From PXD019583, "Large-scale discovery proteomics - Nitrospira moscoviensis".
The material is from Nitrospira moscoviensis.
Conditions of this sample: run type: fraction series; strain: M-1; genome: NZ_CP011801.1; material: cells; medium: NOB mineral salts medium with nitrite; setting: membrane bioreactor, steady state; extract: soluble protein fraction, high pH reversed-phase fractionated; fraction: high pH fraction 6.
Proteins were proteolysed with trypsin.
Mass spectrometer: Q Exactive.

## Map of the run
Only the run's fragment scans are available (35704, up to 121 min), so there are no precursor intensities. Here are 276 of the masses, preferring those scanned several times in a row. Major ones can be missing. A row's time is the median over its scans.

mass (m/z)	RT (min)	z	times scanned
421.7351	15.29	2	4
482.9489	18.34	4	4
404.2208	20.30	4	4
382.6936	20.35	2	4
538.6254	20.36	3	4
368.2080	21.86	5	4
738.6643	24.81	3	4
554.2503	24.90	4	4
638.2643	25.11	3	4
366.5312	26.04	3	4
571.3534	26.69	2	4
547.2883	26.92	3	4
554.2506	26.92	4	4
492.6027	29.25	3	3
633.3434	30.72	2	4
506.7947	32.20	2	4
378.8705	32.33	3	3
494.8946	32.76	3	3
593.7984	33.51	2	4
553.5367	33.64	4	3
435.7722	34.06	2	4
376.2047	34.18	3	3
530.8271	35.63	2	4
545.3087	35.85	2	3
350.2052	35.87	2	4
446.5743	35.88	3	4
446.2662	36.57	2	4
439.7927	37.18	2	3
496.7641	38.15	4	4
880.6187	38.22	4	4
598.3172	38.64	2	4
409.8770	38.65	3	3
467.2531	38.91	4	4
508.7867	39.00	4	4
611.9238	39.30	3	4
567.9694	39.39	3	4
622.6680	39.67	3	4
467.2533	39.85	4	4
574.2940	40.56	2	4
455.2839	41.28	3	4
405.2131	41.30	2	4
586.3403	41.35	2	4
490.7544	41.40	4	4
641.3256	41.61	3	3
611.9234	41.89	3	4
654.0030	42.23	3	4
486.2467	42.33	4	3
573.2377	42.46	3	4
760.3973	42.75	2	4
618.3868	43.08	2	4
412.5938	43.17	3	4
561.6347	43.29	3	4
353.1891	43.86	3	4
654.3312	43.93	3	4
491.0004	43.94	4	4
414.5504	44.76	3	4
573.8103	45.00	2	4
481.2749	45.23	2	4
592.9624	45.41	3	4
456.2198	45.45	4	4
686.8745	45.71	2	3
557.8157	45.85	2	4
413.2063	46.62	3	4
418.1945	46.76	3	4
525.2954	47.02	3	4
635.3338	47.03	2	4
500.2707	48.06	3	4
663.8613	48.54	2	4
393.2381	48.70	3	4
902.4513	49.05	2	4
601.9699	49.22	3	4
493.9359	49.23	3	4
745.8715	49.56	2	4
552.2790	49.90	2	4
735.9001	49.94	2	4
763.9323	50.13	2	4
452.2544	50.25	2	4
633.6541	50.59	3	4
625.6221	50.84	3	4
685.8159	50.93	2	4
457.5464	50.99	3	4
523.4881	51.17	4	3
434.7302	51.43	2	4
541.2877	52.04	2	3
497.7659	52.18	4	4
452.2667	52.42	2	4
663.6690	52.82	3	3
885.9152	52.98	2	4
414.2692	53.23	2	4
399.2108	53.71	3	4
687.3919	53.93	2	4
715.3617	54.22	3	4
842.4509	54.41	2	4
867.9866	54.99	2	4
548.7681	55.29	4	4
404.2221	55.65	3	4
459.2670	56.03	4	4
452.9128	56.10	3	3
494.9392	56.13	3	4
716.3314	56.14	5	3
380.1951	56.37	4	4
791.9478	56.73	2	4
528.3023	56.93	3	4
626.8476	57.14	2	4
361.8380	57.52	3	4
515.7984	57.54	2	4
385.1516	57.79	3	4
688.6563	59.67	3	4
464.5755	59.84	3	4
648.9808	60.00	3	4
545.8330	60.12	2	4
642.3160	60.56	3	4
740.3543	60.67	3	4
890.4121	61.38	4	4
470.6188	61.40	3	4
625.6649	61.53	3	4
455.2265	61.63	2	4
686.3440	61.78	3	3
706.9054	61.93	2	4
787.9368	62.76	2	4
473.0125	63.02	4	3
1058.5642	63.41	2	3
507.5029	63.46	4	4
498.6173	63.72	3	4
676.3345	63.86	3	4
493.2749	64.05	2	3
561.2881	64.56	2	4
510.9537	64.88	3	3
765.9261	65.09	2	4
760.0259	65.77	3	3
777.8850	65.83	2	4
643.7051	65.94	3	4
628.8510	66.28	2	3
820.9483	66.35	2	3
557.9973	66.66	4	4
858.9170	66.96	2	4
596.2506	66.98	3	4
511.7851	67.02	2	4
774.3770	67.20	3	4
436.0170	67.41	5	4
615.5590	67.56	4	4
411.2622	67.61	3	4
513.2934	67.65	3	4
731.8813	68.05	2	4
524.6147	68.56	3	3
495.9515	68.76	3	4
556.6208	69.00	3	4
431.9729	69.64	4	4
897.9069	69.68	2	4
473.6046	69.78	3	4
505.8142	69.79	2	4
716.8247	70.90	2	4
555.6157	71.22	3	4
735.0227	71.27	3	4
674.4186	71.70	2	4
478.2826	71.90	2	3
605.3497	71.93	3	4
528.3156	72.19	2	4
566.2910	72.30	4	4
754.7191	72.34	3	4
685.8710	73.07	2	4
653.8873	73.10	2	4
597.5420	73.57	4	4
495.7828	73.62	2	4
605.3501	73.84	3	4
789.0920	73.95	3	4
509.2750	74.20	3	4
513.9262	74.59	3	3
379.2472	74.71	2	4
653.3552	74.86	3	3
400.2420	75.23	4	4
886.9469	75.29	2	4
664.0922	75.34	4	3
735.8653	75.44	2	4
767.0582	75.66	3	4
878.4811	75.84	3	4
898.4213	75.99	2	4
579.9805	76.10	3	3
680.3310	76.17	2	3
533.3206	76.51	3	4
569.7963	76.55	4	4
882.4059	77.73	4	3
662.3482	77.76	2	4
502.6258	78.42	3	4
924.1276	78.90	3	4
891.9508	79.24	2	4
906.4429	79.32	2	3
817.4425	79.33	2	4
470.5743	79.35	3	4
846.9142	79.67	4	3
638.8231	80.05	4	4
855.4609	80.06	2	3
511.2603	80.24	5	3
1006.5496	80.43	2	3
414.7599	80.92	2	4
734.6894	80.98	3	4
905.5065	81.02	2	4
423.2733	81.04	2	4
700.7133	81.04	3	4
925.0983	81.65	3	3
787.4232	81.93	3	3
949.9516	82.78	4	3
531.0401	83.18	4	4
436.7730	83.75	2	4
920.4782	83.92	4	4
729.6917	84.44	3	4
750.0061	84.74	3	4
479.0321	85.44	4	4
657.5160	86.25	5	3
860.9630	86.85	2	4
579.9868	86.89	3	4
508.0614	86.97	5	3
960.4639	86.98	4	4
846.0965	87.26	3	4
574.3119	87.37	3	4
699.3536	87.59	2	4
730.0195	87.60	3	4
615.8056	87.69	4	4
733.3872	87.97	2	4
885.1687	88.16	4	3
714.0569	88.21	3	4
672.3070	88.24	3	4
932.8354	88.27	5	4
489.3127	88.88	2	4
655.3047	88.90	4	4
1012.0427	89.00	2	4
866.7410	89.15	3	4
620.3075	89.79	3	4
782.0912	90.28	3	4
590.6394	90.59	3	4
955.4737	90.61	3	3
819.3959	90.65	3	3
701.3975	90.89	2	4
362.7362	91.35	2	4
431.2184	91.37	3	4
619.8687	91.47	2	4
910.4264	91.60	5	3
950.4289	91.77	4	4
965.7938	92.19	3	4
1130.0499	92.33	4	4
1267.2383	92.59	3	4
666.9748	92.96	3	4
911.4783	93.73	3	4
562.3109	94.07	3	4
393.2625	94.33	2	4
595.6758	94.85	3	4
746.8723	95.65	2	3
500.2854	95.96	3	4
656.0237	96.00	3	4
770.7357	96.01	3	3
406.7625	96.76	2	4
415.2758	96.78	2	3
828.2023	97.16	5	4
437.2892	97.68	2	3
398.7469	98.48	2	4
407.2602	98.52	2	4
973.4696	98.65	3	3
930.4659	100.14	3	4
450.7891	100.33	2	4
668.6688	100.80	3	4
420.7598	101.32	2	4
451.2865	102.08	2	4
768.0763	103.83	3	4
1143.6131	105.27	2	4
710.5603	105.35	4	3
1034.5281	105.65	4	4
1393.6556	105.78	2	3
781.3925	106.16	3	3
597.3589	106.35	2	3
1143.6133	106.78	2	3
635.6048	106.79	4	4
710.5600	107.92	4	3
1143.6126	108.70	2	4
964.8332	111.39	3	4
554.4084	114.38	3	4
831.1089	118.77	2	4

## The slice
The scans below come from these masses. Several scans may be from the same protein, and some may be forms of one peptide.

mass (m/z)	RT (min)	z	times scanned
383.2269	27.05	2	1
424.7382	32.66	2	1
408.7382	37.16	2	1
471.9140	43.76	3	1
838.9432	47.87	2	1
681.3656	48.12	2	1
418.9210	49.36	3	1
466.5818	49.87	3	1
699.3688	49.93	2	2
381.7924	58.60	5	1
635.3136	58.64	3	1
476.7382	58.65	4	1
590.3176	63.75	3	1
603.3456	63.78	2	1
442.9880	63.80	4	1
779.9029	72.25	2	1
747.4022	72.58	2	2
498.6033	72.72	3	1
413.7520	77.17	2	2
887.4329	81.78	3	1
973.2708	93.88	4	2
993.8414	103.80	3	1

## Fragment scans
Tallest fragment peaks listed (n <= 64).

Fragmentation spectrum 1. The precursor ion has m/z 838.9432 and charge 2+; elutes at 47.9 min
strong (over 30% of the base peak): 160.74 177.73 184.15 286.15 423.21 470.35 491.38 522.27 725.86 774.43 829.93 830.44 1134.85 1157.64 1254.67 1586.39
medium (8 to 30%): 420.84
First choice: ERHPPSPVVELFNR, 90%
From: SGNH hydrolase-type esterase domain-containing protein (NITMOv2_0347, A0A0K2G773)
Fragment assignments:
- 286.15: b2
- 423.21: b3
- 522.27: y9-17^2+
- 774.43: y13^2+
- 829.93: precursor-18^2+
- 830.44: precursor-17^2+
- 1157.64: y10
- 1254.67: y11

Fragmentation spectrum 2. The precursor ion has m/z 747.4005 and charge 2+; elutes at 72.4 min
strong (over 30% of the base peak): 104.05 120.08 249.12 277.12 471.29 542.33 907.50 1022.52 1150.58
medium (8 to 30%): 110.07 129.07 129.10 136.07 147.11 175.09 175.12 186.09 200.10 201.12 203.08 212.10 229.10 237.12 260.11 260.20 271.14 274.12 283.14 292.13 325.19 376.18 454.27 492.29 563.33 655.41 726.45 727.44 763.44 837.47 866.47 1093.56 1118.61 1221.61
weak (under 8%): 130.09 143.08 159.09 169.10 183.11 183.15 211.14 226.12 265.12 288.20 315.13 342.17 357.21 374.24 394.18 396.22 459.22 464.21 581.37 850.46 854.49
First choice: FEVTYQALAPNLK, 99%
From: Argininosuccinate synthase (argG, A0A0K2G8A9)
Fragment assignments:
- 120.08: F immonium
- 129.10: y1-18
- 130.09: y1-17
- 136.07: Y immonium
- 147.11: y1
- 169.10: int. AP
- 183.11: int. VT-18
- 200.10: int. QA
- 201.12: int. VT
- 212.10: int. PN
- 237.12: int. TY-28
- 249.12: a2
- 260.20: y2
- 265.12: int. TY
- 277.12: b2
- 283.14: int. APN
- 292.13: int. YQ
- 325.19: int. PNL
- 357.21: y3-17
- 374.24: y3
- 376.18: b3
- 396.22: int. LAPN
- 454.27: y4-17
- 459.22: b4-18
- 464.21: int. TYQA
- 471.29: y4
- 542.33: y5
- 655.41: y6
- 726.45: y7
- 837.47: y8-17
- 854.49: y8
- 1118.61: y10

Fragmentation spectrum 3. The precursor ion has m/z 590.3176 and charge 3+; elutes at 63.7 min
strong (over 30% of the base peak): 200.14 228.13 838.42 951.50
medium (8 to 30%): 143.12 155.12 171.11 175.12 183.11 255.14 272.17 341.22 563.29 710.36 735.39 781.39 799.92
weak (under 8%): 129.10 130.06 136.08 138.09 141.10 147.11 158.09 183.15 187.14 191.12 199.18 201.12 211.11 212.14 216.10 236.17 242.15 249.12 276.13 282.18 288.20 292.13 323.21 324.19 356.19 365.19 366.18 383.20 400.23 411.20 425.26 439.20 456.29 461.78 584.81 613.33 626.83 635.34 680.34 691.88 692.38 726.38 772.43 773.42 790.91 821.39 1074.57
First choice: GLESLTMDREVLHLR, 99%
From: Argininosuccinate synthase (argG, A0A0K2G8A9)
Fragment assignments:
- 143.12: a2
- 158.09: y1-17
- 171.11: b2
- 175.12: y1
- 288.20: y2
- 425.26: y3
- 461.78: y7^2+
- 584.81: y9^2+
- 626.83: y10-17^2+
- 635.34: y10^2+
- 691.88: y11^2+
- 692.38: y11^2+ iso1
- 726.38: y12-18^2+
- 735.39: y12^2+
- 790.91: y13-18^2+
- 799.92: y13^2+
Apparently also in the isolation window: NLIGAFYQPR (2+), giving b2 228.13, y2 272.17, b3 341.22, y3 400.23, y4 563.29, y5 710.36, y6 781.39, y7 838.42, y8 951.50

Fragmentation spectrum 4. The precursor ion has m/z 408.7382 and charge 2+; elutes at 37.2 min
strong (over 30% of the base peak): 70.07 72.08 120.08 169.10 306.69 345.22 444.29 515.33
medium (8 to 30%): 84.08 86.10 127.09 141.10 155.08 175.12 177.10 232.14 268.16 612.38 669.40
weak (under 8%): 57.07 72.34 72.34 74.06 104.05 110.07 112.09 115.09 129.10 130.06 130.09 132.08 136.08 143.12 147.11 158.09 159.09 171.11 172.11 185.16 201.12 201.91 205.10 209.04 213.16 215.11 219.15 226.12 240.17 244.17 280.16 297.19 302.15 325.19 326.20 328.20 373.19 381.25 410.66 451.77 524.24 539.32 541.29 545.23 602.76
First choice: FGPAVIGR, 99%
From: corrinoid adenosyltransferase (NITMOv2_1603, A0A0K2GBQ9)
Fragment assignments:
- 70.07: P immonium
- 72.08: V immonium
- 86.10: L/I immonium
- 112.09: R-17 immonium
- 120.08: F immonium
- 127.09: int. GP-28
- 141.10: int. PA-28
- 143.12: int. AV-28
- 155.08: int. GP
- 158.09: y1-17
- 169.10: int. PA
- 171.11: int. AV
- 175.12: y1
- 177.10: a2
- 185.16: int. VI-28
- 205.10: b2
- 213.16: int. VI
- 215.11: y2-17
- 226.12: int. GPA
- 232.14: y2
- 268.16: int. PAV
- 302.15: b3
- 306.69: y6^2+
- 325.19: int. GPAV
- 328.20: y3-17
- 345.22: y3
- 373.19: b4
- 381.25: int. PAVI
- 444.29: y4
- 515.33: y5
- 612.38: y6
- 669.40: y7

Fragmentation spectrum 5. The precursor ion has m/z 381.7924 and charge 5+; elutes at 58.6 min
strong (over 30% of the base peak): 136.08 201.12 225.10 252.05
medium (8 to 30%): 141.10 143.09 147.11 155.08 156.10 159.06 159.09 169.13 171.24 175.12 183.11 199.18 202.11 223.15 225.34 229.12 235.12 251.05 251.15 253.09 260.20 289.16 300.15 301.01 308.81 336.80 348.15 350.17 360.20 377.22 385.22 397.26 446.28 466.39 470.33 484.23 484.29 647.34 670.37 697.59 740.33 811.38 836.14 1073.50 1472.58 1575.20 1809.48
First choice: ADLMKDHVEAFYSHLK as its M+1 isotope, 99%
From: Tetratricopeptide repeat protein (NITMOv2_3816, A0A0K2GGZ1)
Fragment assignments:
- 136.08: Y immonium
- 147.11: y1
- 260.20: y2
- 289.16: y7^3+
- 300.15: b3
- 397.26: y3
- 484.29: y4
- 647.34: y5
- 811.38: b7

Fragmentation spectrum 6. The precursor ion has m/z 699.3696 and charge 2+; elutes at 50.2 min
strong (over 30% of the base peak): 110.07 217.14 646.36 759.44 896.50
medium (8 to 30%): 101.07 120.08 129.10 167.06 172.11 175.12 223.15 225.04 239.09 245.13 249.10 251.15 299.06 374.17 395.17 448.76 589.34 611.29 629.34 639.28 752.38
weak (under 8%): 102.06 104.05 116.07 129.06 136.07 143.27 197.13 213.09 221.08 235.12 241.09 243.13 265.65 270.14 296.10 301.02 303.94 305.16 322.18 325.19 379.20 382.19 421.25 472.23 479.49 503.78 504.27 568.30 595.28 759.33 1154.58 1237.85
First choice: MLEQHIGPAVFR, 99%
From: Aminopeptidase (NITMOv2_0271, A0A0K2G701)
Fragment assignments:
- 101.07: Q immonium
- 102.06: E immonium
- 104.05: M immonium
- 110.07: H immonium
- 120.08: F immonium
- 175.12: y1
- 217.14: a2
- 223.15: int. HI-28
- 243.13: int. LE
- 245.13: b2
- 251.15: int. HI
- 305.16: y2-17
- 322.18: y2
- 325.19: int. GPAV
- 374.17: b3
- 395.17: int. EQH
- 421.25: y3
- 448.76: y8^2+
- 504.27: y9-17^2+
- 568.30: y10-18^2+
- 589.34: y5
- 611.29: a5
- 629.34: y6-17
- 639.28: b5
- 646.36: y6
- 752.38: b6
- 759.44: y7
- 896.50: y8

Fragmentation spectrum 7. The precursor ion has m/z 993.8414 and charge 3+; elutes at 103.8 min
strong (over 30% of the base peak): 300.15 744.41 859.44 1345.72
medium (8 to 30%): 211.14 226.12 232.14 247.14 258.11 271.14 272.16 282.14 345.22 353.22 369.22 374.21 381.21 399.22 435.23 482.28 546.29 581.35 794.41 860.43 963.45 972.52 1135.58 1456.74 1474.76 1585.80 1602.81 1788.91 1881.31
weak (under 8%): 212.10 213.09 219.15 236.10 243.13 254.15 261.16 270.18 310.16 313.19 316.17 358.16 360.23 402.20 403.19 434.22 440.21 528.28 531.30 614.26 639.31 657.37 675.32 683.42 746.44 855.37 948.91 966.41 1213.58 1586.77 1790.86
First choice: EGIVFLGNVFDSVQEPIYIDYVHLGR, 99%
From: SGNH hydrolase-type esterase domain-containing protein (NITMOv2_0347, A0A0K2G773)
Fragment assignments:
- 211.14: int. PI
- 219.15: int. VF-28
- 232.14: y2
- 247.14: int. VF
- 258.11: int. QE
- 261.16: int. FL
- 270.18: int. GIV
- 271.14: int. GNV
- 272.16: a3
- 282.14: b3-18
- 300.15: b3
- 345.22: y3
- 360.23: int. IVF
- 374.21: int. PIY
- 381.21: b4-18
- 399.22: b4
- 482.28: y4
- 528.28: b5-18
- 546.29: b5
- 581.35: y5
- 744.41: y6
- 859.44: y7
- 972.52: y8
- 1135.58: y9
- 1345.72: y11
- 1456.74: y12-18
- 1474.76: y12
- 1585.80: y13-17
- 1602.81: y13
- 1788.91: y15

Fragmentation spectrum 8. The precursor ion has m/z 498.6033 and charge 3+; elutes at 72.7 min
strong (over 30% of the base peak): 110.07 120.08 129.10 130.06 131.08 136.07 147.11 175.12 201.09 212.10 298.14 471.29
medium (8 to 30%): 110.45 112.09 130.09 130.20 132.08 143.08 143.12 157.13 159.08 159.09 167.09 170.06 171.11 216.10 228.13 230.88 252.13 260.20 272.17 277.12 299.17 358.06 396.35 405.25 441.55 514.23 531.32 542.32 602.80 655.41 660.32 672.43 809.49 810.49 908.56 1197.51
The same neutral mass as scan 2, at another charge and at about the same time. Shared peaks include that scan's b2, y1, y2, y4, y5 and y6.
First choice: FEVTYQALAPNLK, 99%
From: Argininosuccinate synthase (argG, A0A0K2G8A9)
Fragment assignments:
- 120.08: F immonium
- 129.10: y1-18
- 130.09: y1-17
- 136.07: Y immonium
- 147.11: y1
- 260.20: y2
- 277.12: b2
- 471.29: y4
- 542.32: y5
- 655.41: y6

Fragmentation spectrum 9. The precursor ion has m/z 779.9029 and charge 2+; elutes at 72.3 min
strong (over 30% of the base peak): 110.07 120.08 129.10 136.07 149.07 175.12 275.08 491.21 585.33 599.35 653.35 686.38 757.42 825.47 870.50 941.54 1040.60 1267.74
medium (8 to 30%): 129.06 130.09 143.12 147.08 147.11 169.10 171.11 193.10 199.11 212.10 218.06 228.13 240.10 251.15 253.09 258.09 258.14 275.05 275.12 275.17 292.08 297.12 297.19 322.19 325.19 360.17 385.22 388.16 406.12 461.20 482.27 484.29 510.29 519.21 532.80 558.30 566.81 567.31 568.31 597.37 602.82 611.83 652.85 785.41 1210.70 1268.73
First choice: MC(+57.02)GGIVALATPALER, 99%
From: Aminopeptidase (NITMOv2_0271, A0A0K2G701)
Fragment assignments:
- 175.12: y1
- 228.13: int. GGI
- 275.08: int. C(+57.02)GG
- 292.08: b2
- 388.16: int. C(+57.02)GGI
- 406.12: b4
- 491.21: a5
- 519.21: b5
- 568.31: y5-17
- 585.33: y5
- 686.38: y6
- 757.42: y7
- 870.50: y8
- 941.54: y9
- 1040.60: y10
- 1210.70: y12
- 1267.74: y13
Apparently also in the isolation window: RIDVILDHTSATLLGEPGGLQK (3+), giving y1 147.11, y2 275.17, b3 385.22, b4 484.29, b5 597.37, y6 599.35, y8 785.41, b7 825.47

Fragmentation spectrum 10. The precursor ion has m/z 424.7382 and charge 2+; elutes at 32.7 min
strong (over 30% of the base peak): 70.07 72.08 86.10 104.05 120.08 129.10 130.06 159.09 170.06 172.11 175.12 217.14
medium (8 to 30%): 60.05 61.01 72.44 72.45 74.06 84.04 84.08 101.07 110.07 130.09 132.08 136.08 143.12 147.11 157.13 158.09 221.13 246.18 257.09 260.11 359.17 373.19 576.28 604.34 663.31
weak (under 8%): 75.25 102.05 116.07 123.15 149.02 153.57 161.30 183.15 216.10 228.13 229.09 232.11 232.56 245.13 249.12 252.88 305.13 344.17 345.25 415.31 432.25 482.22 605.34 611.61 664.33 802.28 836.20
First choice: MIMQVVK, 80%; another sequence or form, 20%
From: Adenylyl-sulfate kinase (cysC, A0A0K2GH14), if the peptide is right
Fragment assignments:
- 72.08: V immonium
- 84.04: Q-17 immonium
- 84.08: K-17 immonium
- 86.10: L/I immonium
- 101.07: Q immonium
- 104.05: M immonium
- 129.10: y1-18
- 130.09: y1-17
- 147.11: y1
- 217.14: a2
- 245.13: b2
- 246.18: y2
- 345.25: y3
- 359.17: int. MQV
- 373.19: int. IMQ
- 604.34: y5

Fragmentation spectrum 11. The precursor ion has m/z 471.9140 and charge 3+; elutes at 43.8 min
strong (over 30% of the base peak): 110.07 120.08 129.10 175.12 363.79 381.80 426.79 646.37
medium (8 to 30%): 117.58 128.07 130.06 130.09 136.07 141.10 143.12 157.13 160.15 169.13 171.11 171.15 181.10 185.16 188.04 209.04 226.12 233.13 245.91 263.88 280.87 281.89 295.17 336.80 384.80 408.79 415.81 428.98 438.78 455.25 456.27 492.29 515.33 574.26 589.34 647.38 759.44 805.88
Relative to scan 6, this peptide measures about 16.00 Da heavier. Shared peaks include that scan's y1, y5, y6 and y7.
First choice: M(+15.99)LEQHIGPAVFR, 90%
From: Aminopeptidase (NITMOv2_0271, A0A0K2G701)
Fragment assignments:
- 110.07: H immonium
- 120.08: F immonium
- 175.12: y1
- 226.12: int. GPA
- 233.13: a2
- 295.17: y5^2+
- 492.29: y4
- 589.34: y5
- 646.37: y6
- 759.44: y7

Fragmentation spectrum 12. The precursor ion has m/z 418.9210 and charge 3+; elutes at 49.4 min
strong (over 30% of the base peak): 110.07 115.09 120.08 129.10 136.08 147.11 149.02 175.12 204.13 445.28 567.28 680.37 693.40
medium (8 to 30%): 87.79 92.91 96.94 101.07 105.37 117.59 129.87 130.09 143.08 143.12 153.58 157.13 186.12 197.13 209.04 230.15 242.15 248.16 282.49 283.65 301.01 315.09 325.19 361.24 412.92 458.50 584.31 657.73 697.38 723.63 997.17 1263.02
First choice: QLRGELLGALGK, 90%
From: Aminopeptidase (NITMOv2_0271, A0A0K2G701)
Fragment assignments:
- 101.07: a1
- 129.10: y1-18
- 130.09: y1-17
- 147.11: y1
- 186.12: y2-18
- 204.13: y2
- 242.15: b2
- 283.65: b5-18^2+
- 412.92: precursor-18^3+
- 445.28: y5
- 567.28: b5-17
- 584.31: b5
- 680.37: b6-17

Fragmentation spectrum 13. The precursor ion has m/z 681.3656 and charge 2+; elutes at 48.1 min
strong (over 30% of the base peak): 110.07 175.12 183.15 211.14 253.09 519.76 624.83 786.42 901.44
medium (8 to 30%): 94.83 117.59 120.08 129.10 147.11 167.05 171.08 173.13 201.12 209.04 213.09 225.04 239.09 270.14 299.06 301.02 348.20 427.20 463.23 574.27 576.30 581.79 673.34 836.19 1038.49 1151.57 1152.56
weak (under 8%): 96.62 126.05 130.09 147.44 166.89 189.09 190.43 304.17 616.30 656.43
First choice: IPLHDLVFHDR, 99%
From: corrinoid adenosyltransferase (NITMOv2_1603, A0A0K2GBQ9)
Fragment assignments:
- 110.07: H immonium
- 120.08: F immonium
- 175.12: y1
- 183.15: a2
- 211.14: b2
- 253.09: int. HD
- 348.20: int. PLH
- 427.20: y3
- 463.23: int. PLHD
- 519.76: y8^2+
- 574.27: y4
- 576.30: y9^2+
- 616.30: y10-17^2+
- 624.83: y10^2+
- 673.34: y5
- 786.42: y6
- 901.44: y7
- 1038.49: y8
- 1151.57: y9

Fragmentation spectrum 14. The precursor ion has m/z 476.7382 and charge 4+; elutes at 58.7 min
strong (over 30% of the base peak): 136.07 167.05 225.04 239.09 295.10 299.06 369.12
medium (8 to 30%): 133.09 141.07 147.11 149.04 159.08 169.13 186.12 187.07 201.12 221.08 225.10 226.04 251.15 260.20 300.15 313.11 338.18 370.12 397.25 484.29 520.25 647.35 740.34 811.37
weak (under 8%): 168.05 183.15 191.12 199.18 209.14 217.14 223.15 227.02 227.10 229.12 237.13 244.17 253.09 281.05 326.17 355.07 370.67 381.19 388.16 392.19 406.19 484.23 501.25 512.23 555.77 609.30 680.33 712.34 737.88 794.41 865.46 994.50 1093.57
First choice: ADLMKDHVEAFYSHLK, 99%
From: Tetratricopeptide repeat protein (NITMOv2_3816, A0A0K2GGZ1)
Fragment assignments:
- 136.07: Y immonium
- 147.11: y1
- 159.08: a2
- 187.07: b2
- 260.20: y2
- 300.15: b3
- 338.18: int. SHL
- 381.19: int. KDH
- 388.16: int. YSH
- 397.25: y3
- 406.19: b7^2+
- 484.29: y4
- 501.25: int. YSHL
- 512.23: int. MKDH
- 520.25: b9^2+
- 555.77: b10^2+
- 647.35: y5
- 794.41: y6
- 811.37: b7
- 865.46: y7
- 994.50: y8
- 1093.57: y9

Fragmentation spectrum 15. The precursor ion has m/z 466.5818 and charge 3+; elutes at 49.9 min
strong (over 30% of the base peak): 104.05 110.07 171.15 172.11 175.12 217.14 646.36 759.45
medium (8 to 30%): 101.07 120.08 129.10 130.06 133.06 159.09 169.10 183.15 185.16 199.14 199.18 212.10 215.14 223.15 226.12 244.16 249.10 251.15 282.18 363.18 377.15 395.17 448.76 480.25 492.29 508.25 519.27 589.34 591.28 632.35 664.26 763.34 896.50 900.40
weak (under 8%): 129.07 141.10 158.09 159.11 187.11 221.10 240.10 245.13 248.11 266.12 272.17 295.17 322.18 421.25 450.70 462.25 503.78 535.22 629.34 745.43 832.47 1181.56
Same neutral mass as scan 6, at another charge and at about the same time. The peaks in common include scan 6's y1, y2, y3, y5, y6, y7, y8 and y8^2+.
First choice: MLEQHIGPAVFR, 99%
From: Aminopeptidase (NITMOv2_0271, A0A0K2G701)
Fragment assignments:
- 101.07: Q immonium
- 104.05: M immonium
- 110.07: H immonium
- 120.08: F immonium
- 141.10: int. PA-28
- 158.09: y1-17
- 169.10: int. PA
- 175.12: y1
- 217.14: a2
- 223.15: int. HI-28
- 226.12: int. GPA
- 245.13: b2
- 251.15: int. HI
- 266.12: int. QH
- 295.17: y5^2+
- 322.18: y2
- 377.15: int. EQH-18
- 395.17: int. EQH
- 421.25: y3
- 448.76: y8^2+
- 492.29: y4
- 508.25: int. LEQH
- 589.34: y5
- 629.34: y6-17
- 646.36: y6
- 759.45: y7
- 896.50: y8
Apparently also in the isolation window: VSLIGVGMR (2+), giving b2 187.11, y3 363.18, y4 462.25, y5 519.27, y6 632.35, y7 745.43, y8 832.47

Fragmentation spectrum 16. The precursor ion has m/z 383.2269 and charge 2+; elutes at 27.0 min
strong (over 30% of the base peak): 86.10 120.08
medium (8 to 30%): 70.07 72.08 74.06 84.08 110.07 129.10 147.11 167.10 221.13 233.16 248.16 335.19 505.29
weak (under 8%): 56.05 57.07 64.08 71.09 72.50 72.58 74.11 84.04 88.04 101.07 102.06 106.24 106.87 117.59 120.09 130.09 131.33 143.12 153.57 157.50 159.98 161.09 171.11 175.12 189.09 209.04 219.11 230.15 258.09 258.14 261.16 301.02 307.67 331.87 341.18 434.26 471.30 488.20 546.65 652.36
First choice: LFAVSTK, 99%
From: Putative tRNA (cytidine(34)-2'-O)-methyltransferase (yibK, A0A0K2GBG5)
Fragment assignments:
- 72.08: V immonium
- 74.06: T immonium
- 84.08: K-17 immonium
- 86.10: L/I immonium
- 120.08: F immonium
- 129.10: y1-18
- 130.09: y1-17
- 143.12: int. AV-28
- 147.11: y1
- 161.09: int. ST-28
- 171.11: int. AV
- 189.09: int. ST
- 219.11: int. FA
- 230.15: y2-18
- 233.16: a2
- 248.16: y2
- 258.14: int. AVS
- 261.16: b2
- 335.19: y3
- 434.26: y4
- 505.29: y5
- 652.36: y6

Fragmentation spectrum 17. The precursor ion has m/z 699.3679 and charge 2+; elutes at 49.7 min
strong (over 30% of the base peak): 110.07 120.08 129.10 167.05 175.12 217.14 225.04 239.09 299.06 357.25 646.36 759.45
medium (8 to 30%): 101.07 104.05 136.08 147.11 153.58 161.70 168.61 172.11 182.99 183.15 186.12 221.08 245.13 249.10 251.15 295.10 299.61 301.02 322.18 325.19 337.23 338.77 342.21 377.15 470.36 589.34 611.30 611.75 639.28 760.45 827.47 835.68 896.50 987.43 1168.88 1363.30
The same neutral mass as scan 15, in a different charge state and at about the same time. Shared peaks include that scan's b2, y1, y2, y5, y6, y7 and y8.
First choice: MLEQHIGPAVFR, 99%
From: Aminopeptidase (NITMOv2_0271, A0A0K2G701)
Fragment assignments:
- 101.07: Q immonium
- 104.05: M immonium
- 110.07: H immonium
- 120.08: F immonium
- 175.12: y1
- 217.14: a2
- 245.13: b2
- 322.18: y2
- 325.19: int. GPAV
- 589.34: y5
- 611.30: a5
- 639.28: b5
- 646.36: y6
- 759.45: y7
- 896.50: y8

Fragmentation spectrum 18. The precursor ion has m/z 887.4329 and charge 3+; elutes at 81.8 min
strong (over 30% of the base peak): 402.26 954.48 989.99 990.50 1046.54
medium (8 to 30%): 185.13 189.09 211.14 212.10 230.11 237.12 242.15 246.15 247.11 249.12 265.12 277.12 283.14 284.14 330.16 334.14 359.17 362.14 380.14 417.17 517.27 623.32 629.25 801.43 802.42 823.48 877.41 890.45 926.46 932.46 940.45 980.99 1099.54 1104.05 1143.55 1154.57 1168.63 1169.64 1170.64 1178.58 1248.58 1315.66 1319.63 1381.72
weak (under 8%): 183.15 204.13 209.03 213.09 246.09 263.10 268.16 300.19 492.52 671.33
First choice: STYTDLAGATQTIAATQFEATDARR as its M+1 isotope, 90%
From: Aminopeptidase (NITMOv2_0271, A0A0K2G701)
Fragment assignments:
- 189.09: b2
- 212.10: int. GAT-18
- 230.11: int. GAT
- 242.15: int. LAG
- 330.16: int. TDL
- 334.14: b3-18
- 362.14: int. YTD-18
- 380.14: int. YTD
- 402.26: y3
- 890.45: y16^2+
- 954.48: y18^2+
- 980.99: y19-18^2+
- 989.99: y19^2+
- 990.50: y19^2+ iso1
- 1046.54: y20^2+
- 1104.05: y21^2+
- 1154.57: y22^2+
- 1248.58: y11-17
- 1319.63: y12-17

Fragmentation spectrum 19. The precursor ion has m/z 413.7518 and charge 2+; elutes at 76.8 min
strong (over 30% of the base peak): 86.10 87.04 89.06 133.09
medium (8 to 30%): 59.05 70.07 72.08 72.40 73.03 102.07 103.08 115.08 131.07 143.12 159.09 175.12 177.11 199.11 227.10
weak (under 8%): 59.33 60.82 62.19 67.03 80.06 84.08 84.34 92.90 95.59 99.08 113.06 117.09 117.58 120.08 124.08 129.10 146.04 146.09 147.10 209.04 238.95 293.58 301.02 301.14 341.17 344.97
First choice: no peptide assigned

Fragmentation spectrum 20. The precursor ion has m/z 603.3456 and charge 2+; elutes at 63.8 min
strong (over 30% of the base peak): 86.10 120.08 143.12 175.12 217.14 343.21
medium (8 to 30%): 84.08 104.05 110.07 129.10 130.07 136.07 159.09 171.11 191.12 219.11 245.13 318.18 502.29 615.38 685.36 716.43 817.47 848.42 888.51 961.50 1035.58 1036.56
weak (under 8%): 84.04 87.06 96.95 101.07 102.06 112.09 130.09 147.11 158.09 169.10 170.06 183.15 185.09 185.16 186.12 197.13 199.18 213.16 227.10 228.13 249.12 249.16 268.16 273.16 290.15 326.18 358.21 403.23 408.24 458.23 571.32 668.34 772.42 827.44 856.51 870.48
First choice: AVFATTLVIDR, 99%
From: Aminopeptidase (NITMOv2_0271, A0A0K2G701)
Fragment assignments:
- 86.10: L/I immonium
- 112.09: R-17 immonium
- 120.08: F immonium
- 143.12: a2
- 158.09: y1-17
- 171.11: b2
- 175.12: y1
- 185.16: int. LV-28
- 191.12: int. FA-28
- 213.16: int. LV
- 219.11: int. FA
- 290.15: y2
- 318.18: b3
- 403.23: y3
- 502.29: y4
- 615.38: y5
- 716.43: y6
- 817.47: y7
- 888.51: y8
- 1035.58: y9

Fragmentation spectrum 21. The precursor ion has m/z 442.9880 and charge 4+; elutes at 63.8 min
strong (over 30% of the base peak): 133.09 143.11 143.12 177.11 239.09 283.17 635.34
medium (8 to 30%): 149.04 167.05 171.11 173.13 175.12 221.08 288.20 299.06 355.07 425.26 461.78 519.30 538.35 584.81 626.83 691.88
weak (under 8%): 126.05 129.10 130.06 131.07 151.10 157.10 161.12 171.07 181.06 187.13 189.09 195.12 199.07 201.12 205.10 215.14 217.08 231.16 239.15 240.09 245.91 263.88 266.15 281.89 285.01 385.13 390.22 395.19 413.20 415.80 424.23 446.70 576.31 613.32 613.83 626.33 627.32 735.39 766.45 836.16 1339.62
Same neutral mass as scan 3, in a different charge state and at about the same time. The peaks in common include scan 3's y1, y2, y3, y7^2+, y9^2+, y10^2+, y11^2+ and y12^2+.
First choice: GLESLTMDREVLHLR, 99%
From: Argininosuccinate synthase (argG, A0A0K2G8A9)
Fragment assignments:
- 143.12: a2
- 171.11: b2
- 175.12: y1
- 288.20: y2
- 390.22: y9^3+
- 425.26: y3
- 461.78: y7^2+
- 519.30: y8^2+
- 538.35: y4
- 576.31: y9-17^2+
- 584.81: y9^2+
- 626.33: y10-18^2+
- 626.83: y10-17^2+
- 635.34: y10^2+
- 691.88: y11^2+
- 735.39: y12^2+
- 766.45: y6

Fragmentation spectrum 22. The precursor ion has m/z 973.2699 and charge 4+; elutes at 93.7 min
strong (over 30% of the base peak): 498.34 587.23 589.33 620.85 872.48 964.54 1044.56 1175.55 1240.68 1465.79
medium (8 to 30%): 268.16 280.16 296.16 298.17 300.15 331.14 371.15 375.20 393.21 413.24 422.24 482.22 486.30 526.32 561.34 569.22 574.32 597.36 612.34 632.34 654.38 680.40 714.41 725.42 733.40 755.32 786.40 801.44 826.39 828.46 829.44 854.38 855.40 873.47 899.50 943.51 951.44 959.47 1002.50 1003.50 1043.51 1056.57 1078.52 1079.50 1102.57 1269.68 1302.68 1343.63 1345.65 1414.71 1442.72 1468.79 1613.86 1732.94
First choice: none found

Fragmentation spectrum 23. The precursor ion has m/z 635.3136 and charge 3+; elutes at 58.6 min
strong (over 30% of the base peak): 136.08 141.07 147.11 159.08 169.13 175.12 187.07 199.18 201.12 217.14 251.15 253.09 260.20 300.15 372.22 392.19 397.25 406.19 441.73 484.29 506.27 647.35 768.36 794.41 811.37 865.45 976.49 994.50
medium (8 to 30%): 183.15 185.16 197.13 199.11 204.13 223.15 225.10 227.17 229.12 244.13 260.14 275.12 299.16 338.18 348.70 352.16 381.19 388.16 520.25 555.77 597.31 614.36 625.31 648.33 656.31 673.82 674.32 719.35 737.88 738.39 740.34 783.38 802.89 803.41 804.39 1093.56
The same neutral mass as scan 14, at another charge and at about the same time. Shared peaks include scan 14's y2, y3, y4, y5, y6, y7, y8 and y9.
First choice: ADLMKDHVEAFYSHLK, 99%
From: Tetratricopeptide repeat protein (NITMOv2_3816, A0A0K2GGZ1)
Fragment assignments:
- 136.08: Y immonium
- 147.11: y1
- 159.08: a2
- 187.07: b2
- 201.12: int. DL-28
- 223.15: int. HL-28
- 225.10: int. SH
- 229.12: int. DL
- 244.13: int. KD
- 251.15: int. HL
- 253.09: int. DH
- 260.14: int. MK
- 260.20: y2
- 300.15: b3
- 338.18: int. SHL
- 352.16: int. DHV
- 381.19: int. KDH
- 388.16: int. YSH
- 397.25: y3
- 406.19: b7^2+
- 484.29: y4
- 520.25: b9^2+
- 555.77: b10^2+
- 647.35: y5
- 656.31: b6-18
- 674.32: b6
- 783.38: a7
- 794.41: y6
- 802.89: y13^2+
- 811.37: b7
- 865.45: y7
- 976.49: y8-18
- 994.50: y8
- 1093.56: y9

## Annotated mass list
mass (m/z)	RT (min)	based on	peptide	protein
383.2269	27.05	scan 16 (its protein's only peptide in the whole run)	LFAVSTK	yibK (rests on one peptide)
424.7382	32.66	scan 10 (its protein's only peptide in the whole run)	MIMQVVK (uncertain)	cysC, if the peptide is right (rests on one peptide)
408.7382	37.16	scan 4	FGPAVIGR	corrinoid adenosyltransferase (A0A0K2GBQ9)
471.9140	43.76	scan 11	M(+15.99)LEQHIGPAVFR	Aminopeptidase (A0A0K2G701)
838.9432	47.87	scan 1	ERHPPSPVVELFNR	SGNH hydrolase-type esterase domain-containing protein (A0A0K2G773)
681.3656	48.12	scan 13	IPLHDLVFHDR	corrinoid adenosyltransferase (A0A0K2GBQ9)
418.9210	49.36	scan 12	QLRGELLGALGK	Aminopeptidase (A0A0K2G701)
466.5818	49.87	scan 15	MLEQHIGPAVFR	Aminopeptidase (A0A0K2G701)
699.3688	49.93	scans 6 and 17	MLEQHIGPAVFR	Aminopeptidase (A0A0K2G701)
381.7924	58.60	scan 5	ADLMKDHVEAFYSHLK as its M+1 isotope	Tetratricopeptide repeat protein (A0A0K2GGZ1)
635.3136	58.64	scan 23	ADLMKDHVEAFYSHLK	Tetratricopeptide repeat protein (A0A0K2GGZ1)
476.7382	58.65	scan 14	ADLMKDHVEAFYSHLK	Tetratricopeptide repeat protein (A0A0K2GGZ1)
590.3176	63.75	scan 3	GLESLTMDREVLHLR	argG
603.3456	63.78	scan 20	AVFATTLVIDR	Aminopeptidase (A0A0K2G701)
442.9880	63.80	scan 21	GLESLTMDREVLHLR	argG
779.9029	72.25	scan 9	MC(+57.02)GGIVALATPALER	Aminopeptidase (A0A0K2G701)
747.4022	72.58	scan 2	FEVTYQALAPNLK	argG
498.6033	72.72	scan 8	FEVTYQALAPNLK	argG
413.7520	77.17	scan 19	not assigned	-
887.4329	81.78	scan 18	STYTDLAGATQTIAATQFEATDARR as its M+1 isotope	Aminopeptidase (A0A0K2G701)
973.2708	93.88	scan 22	not assigned	-
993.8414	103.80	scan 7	EGIVFLGNVFDSVQEPIYIDYVHLGR	SGNH hydrolase-type esterase domain-containing protein (A0A0K2G773)

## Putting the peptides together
- Scans 1 and 7: 2 peptides of SGNH hydrolase-type esterase domain-containing protein (NITMOv2_0347, A0A0K2G773). These scans cover residues 215-228 and 340-365 of its 397 residues.
- Scans 2, 3, 8 and 21: 2 peptides of Argininosuccinate synthase (argG, A0A0K2G8A9). These scans cover residues 131-143 and 290-304 of its 404 residues.
- Scans 4 and 13: 2 peptides of corrinoid adenosyltransferase (NITMOv2_1603, A0A0K2GBQ9). These scans cover residues 117-124 and 203-213 of its 433 residues.
- Scans 6, 9, 11, 12, 15, 17, 18 and 20: 5 peptides of Aminopeptidase (NITMOv2_0271, A0A0K2G701). These scans cover residues 166-190, 202-212, 447-458, 696-707 and 842-856 of its 901 residues.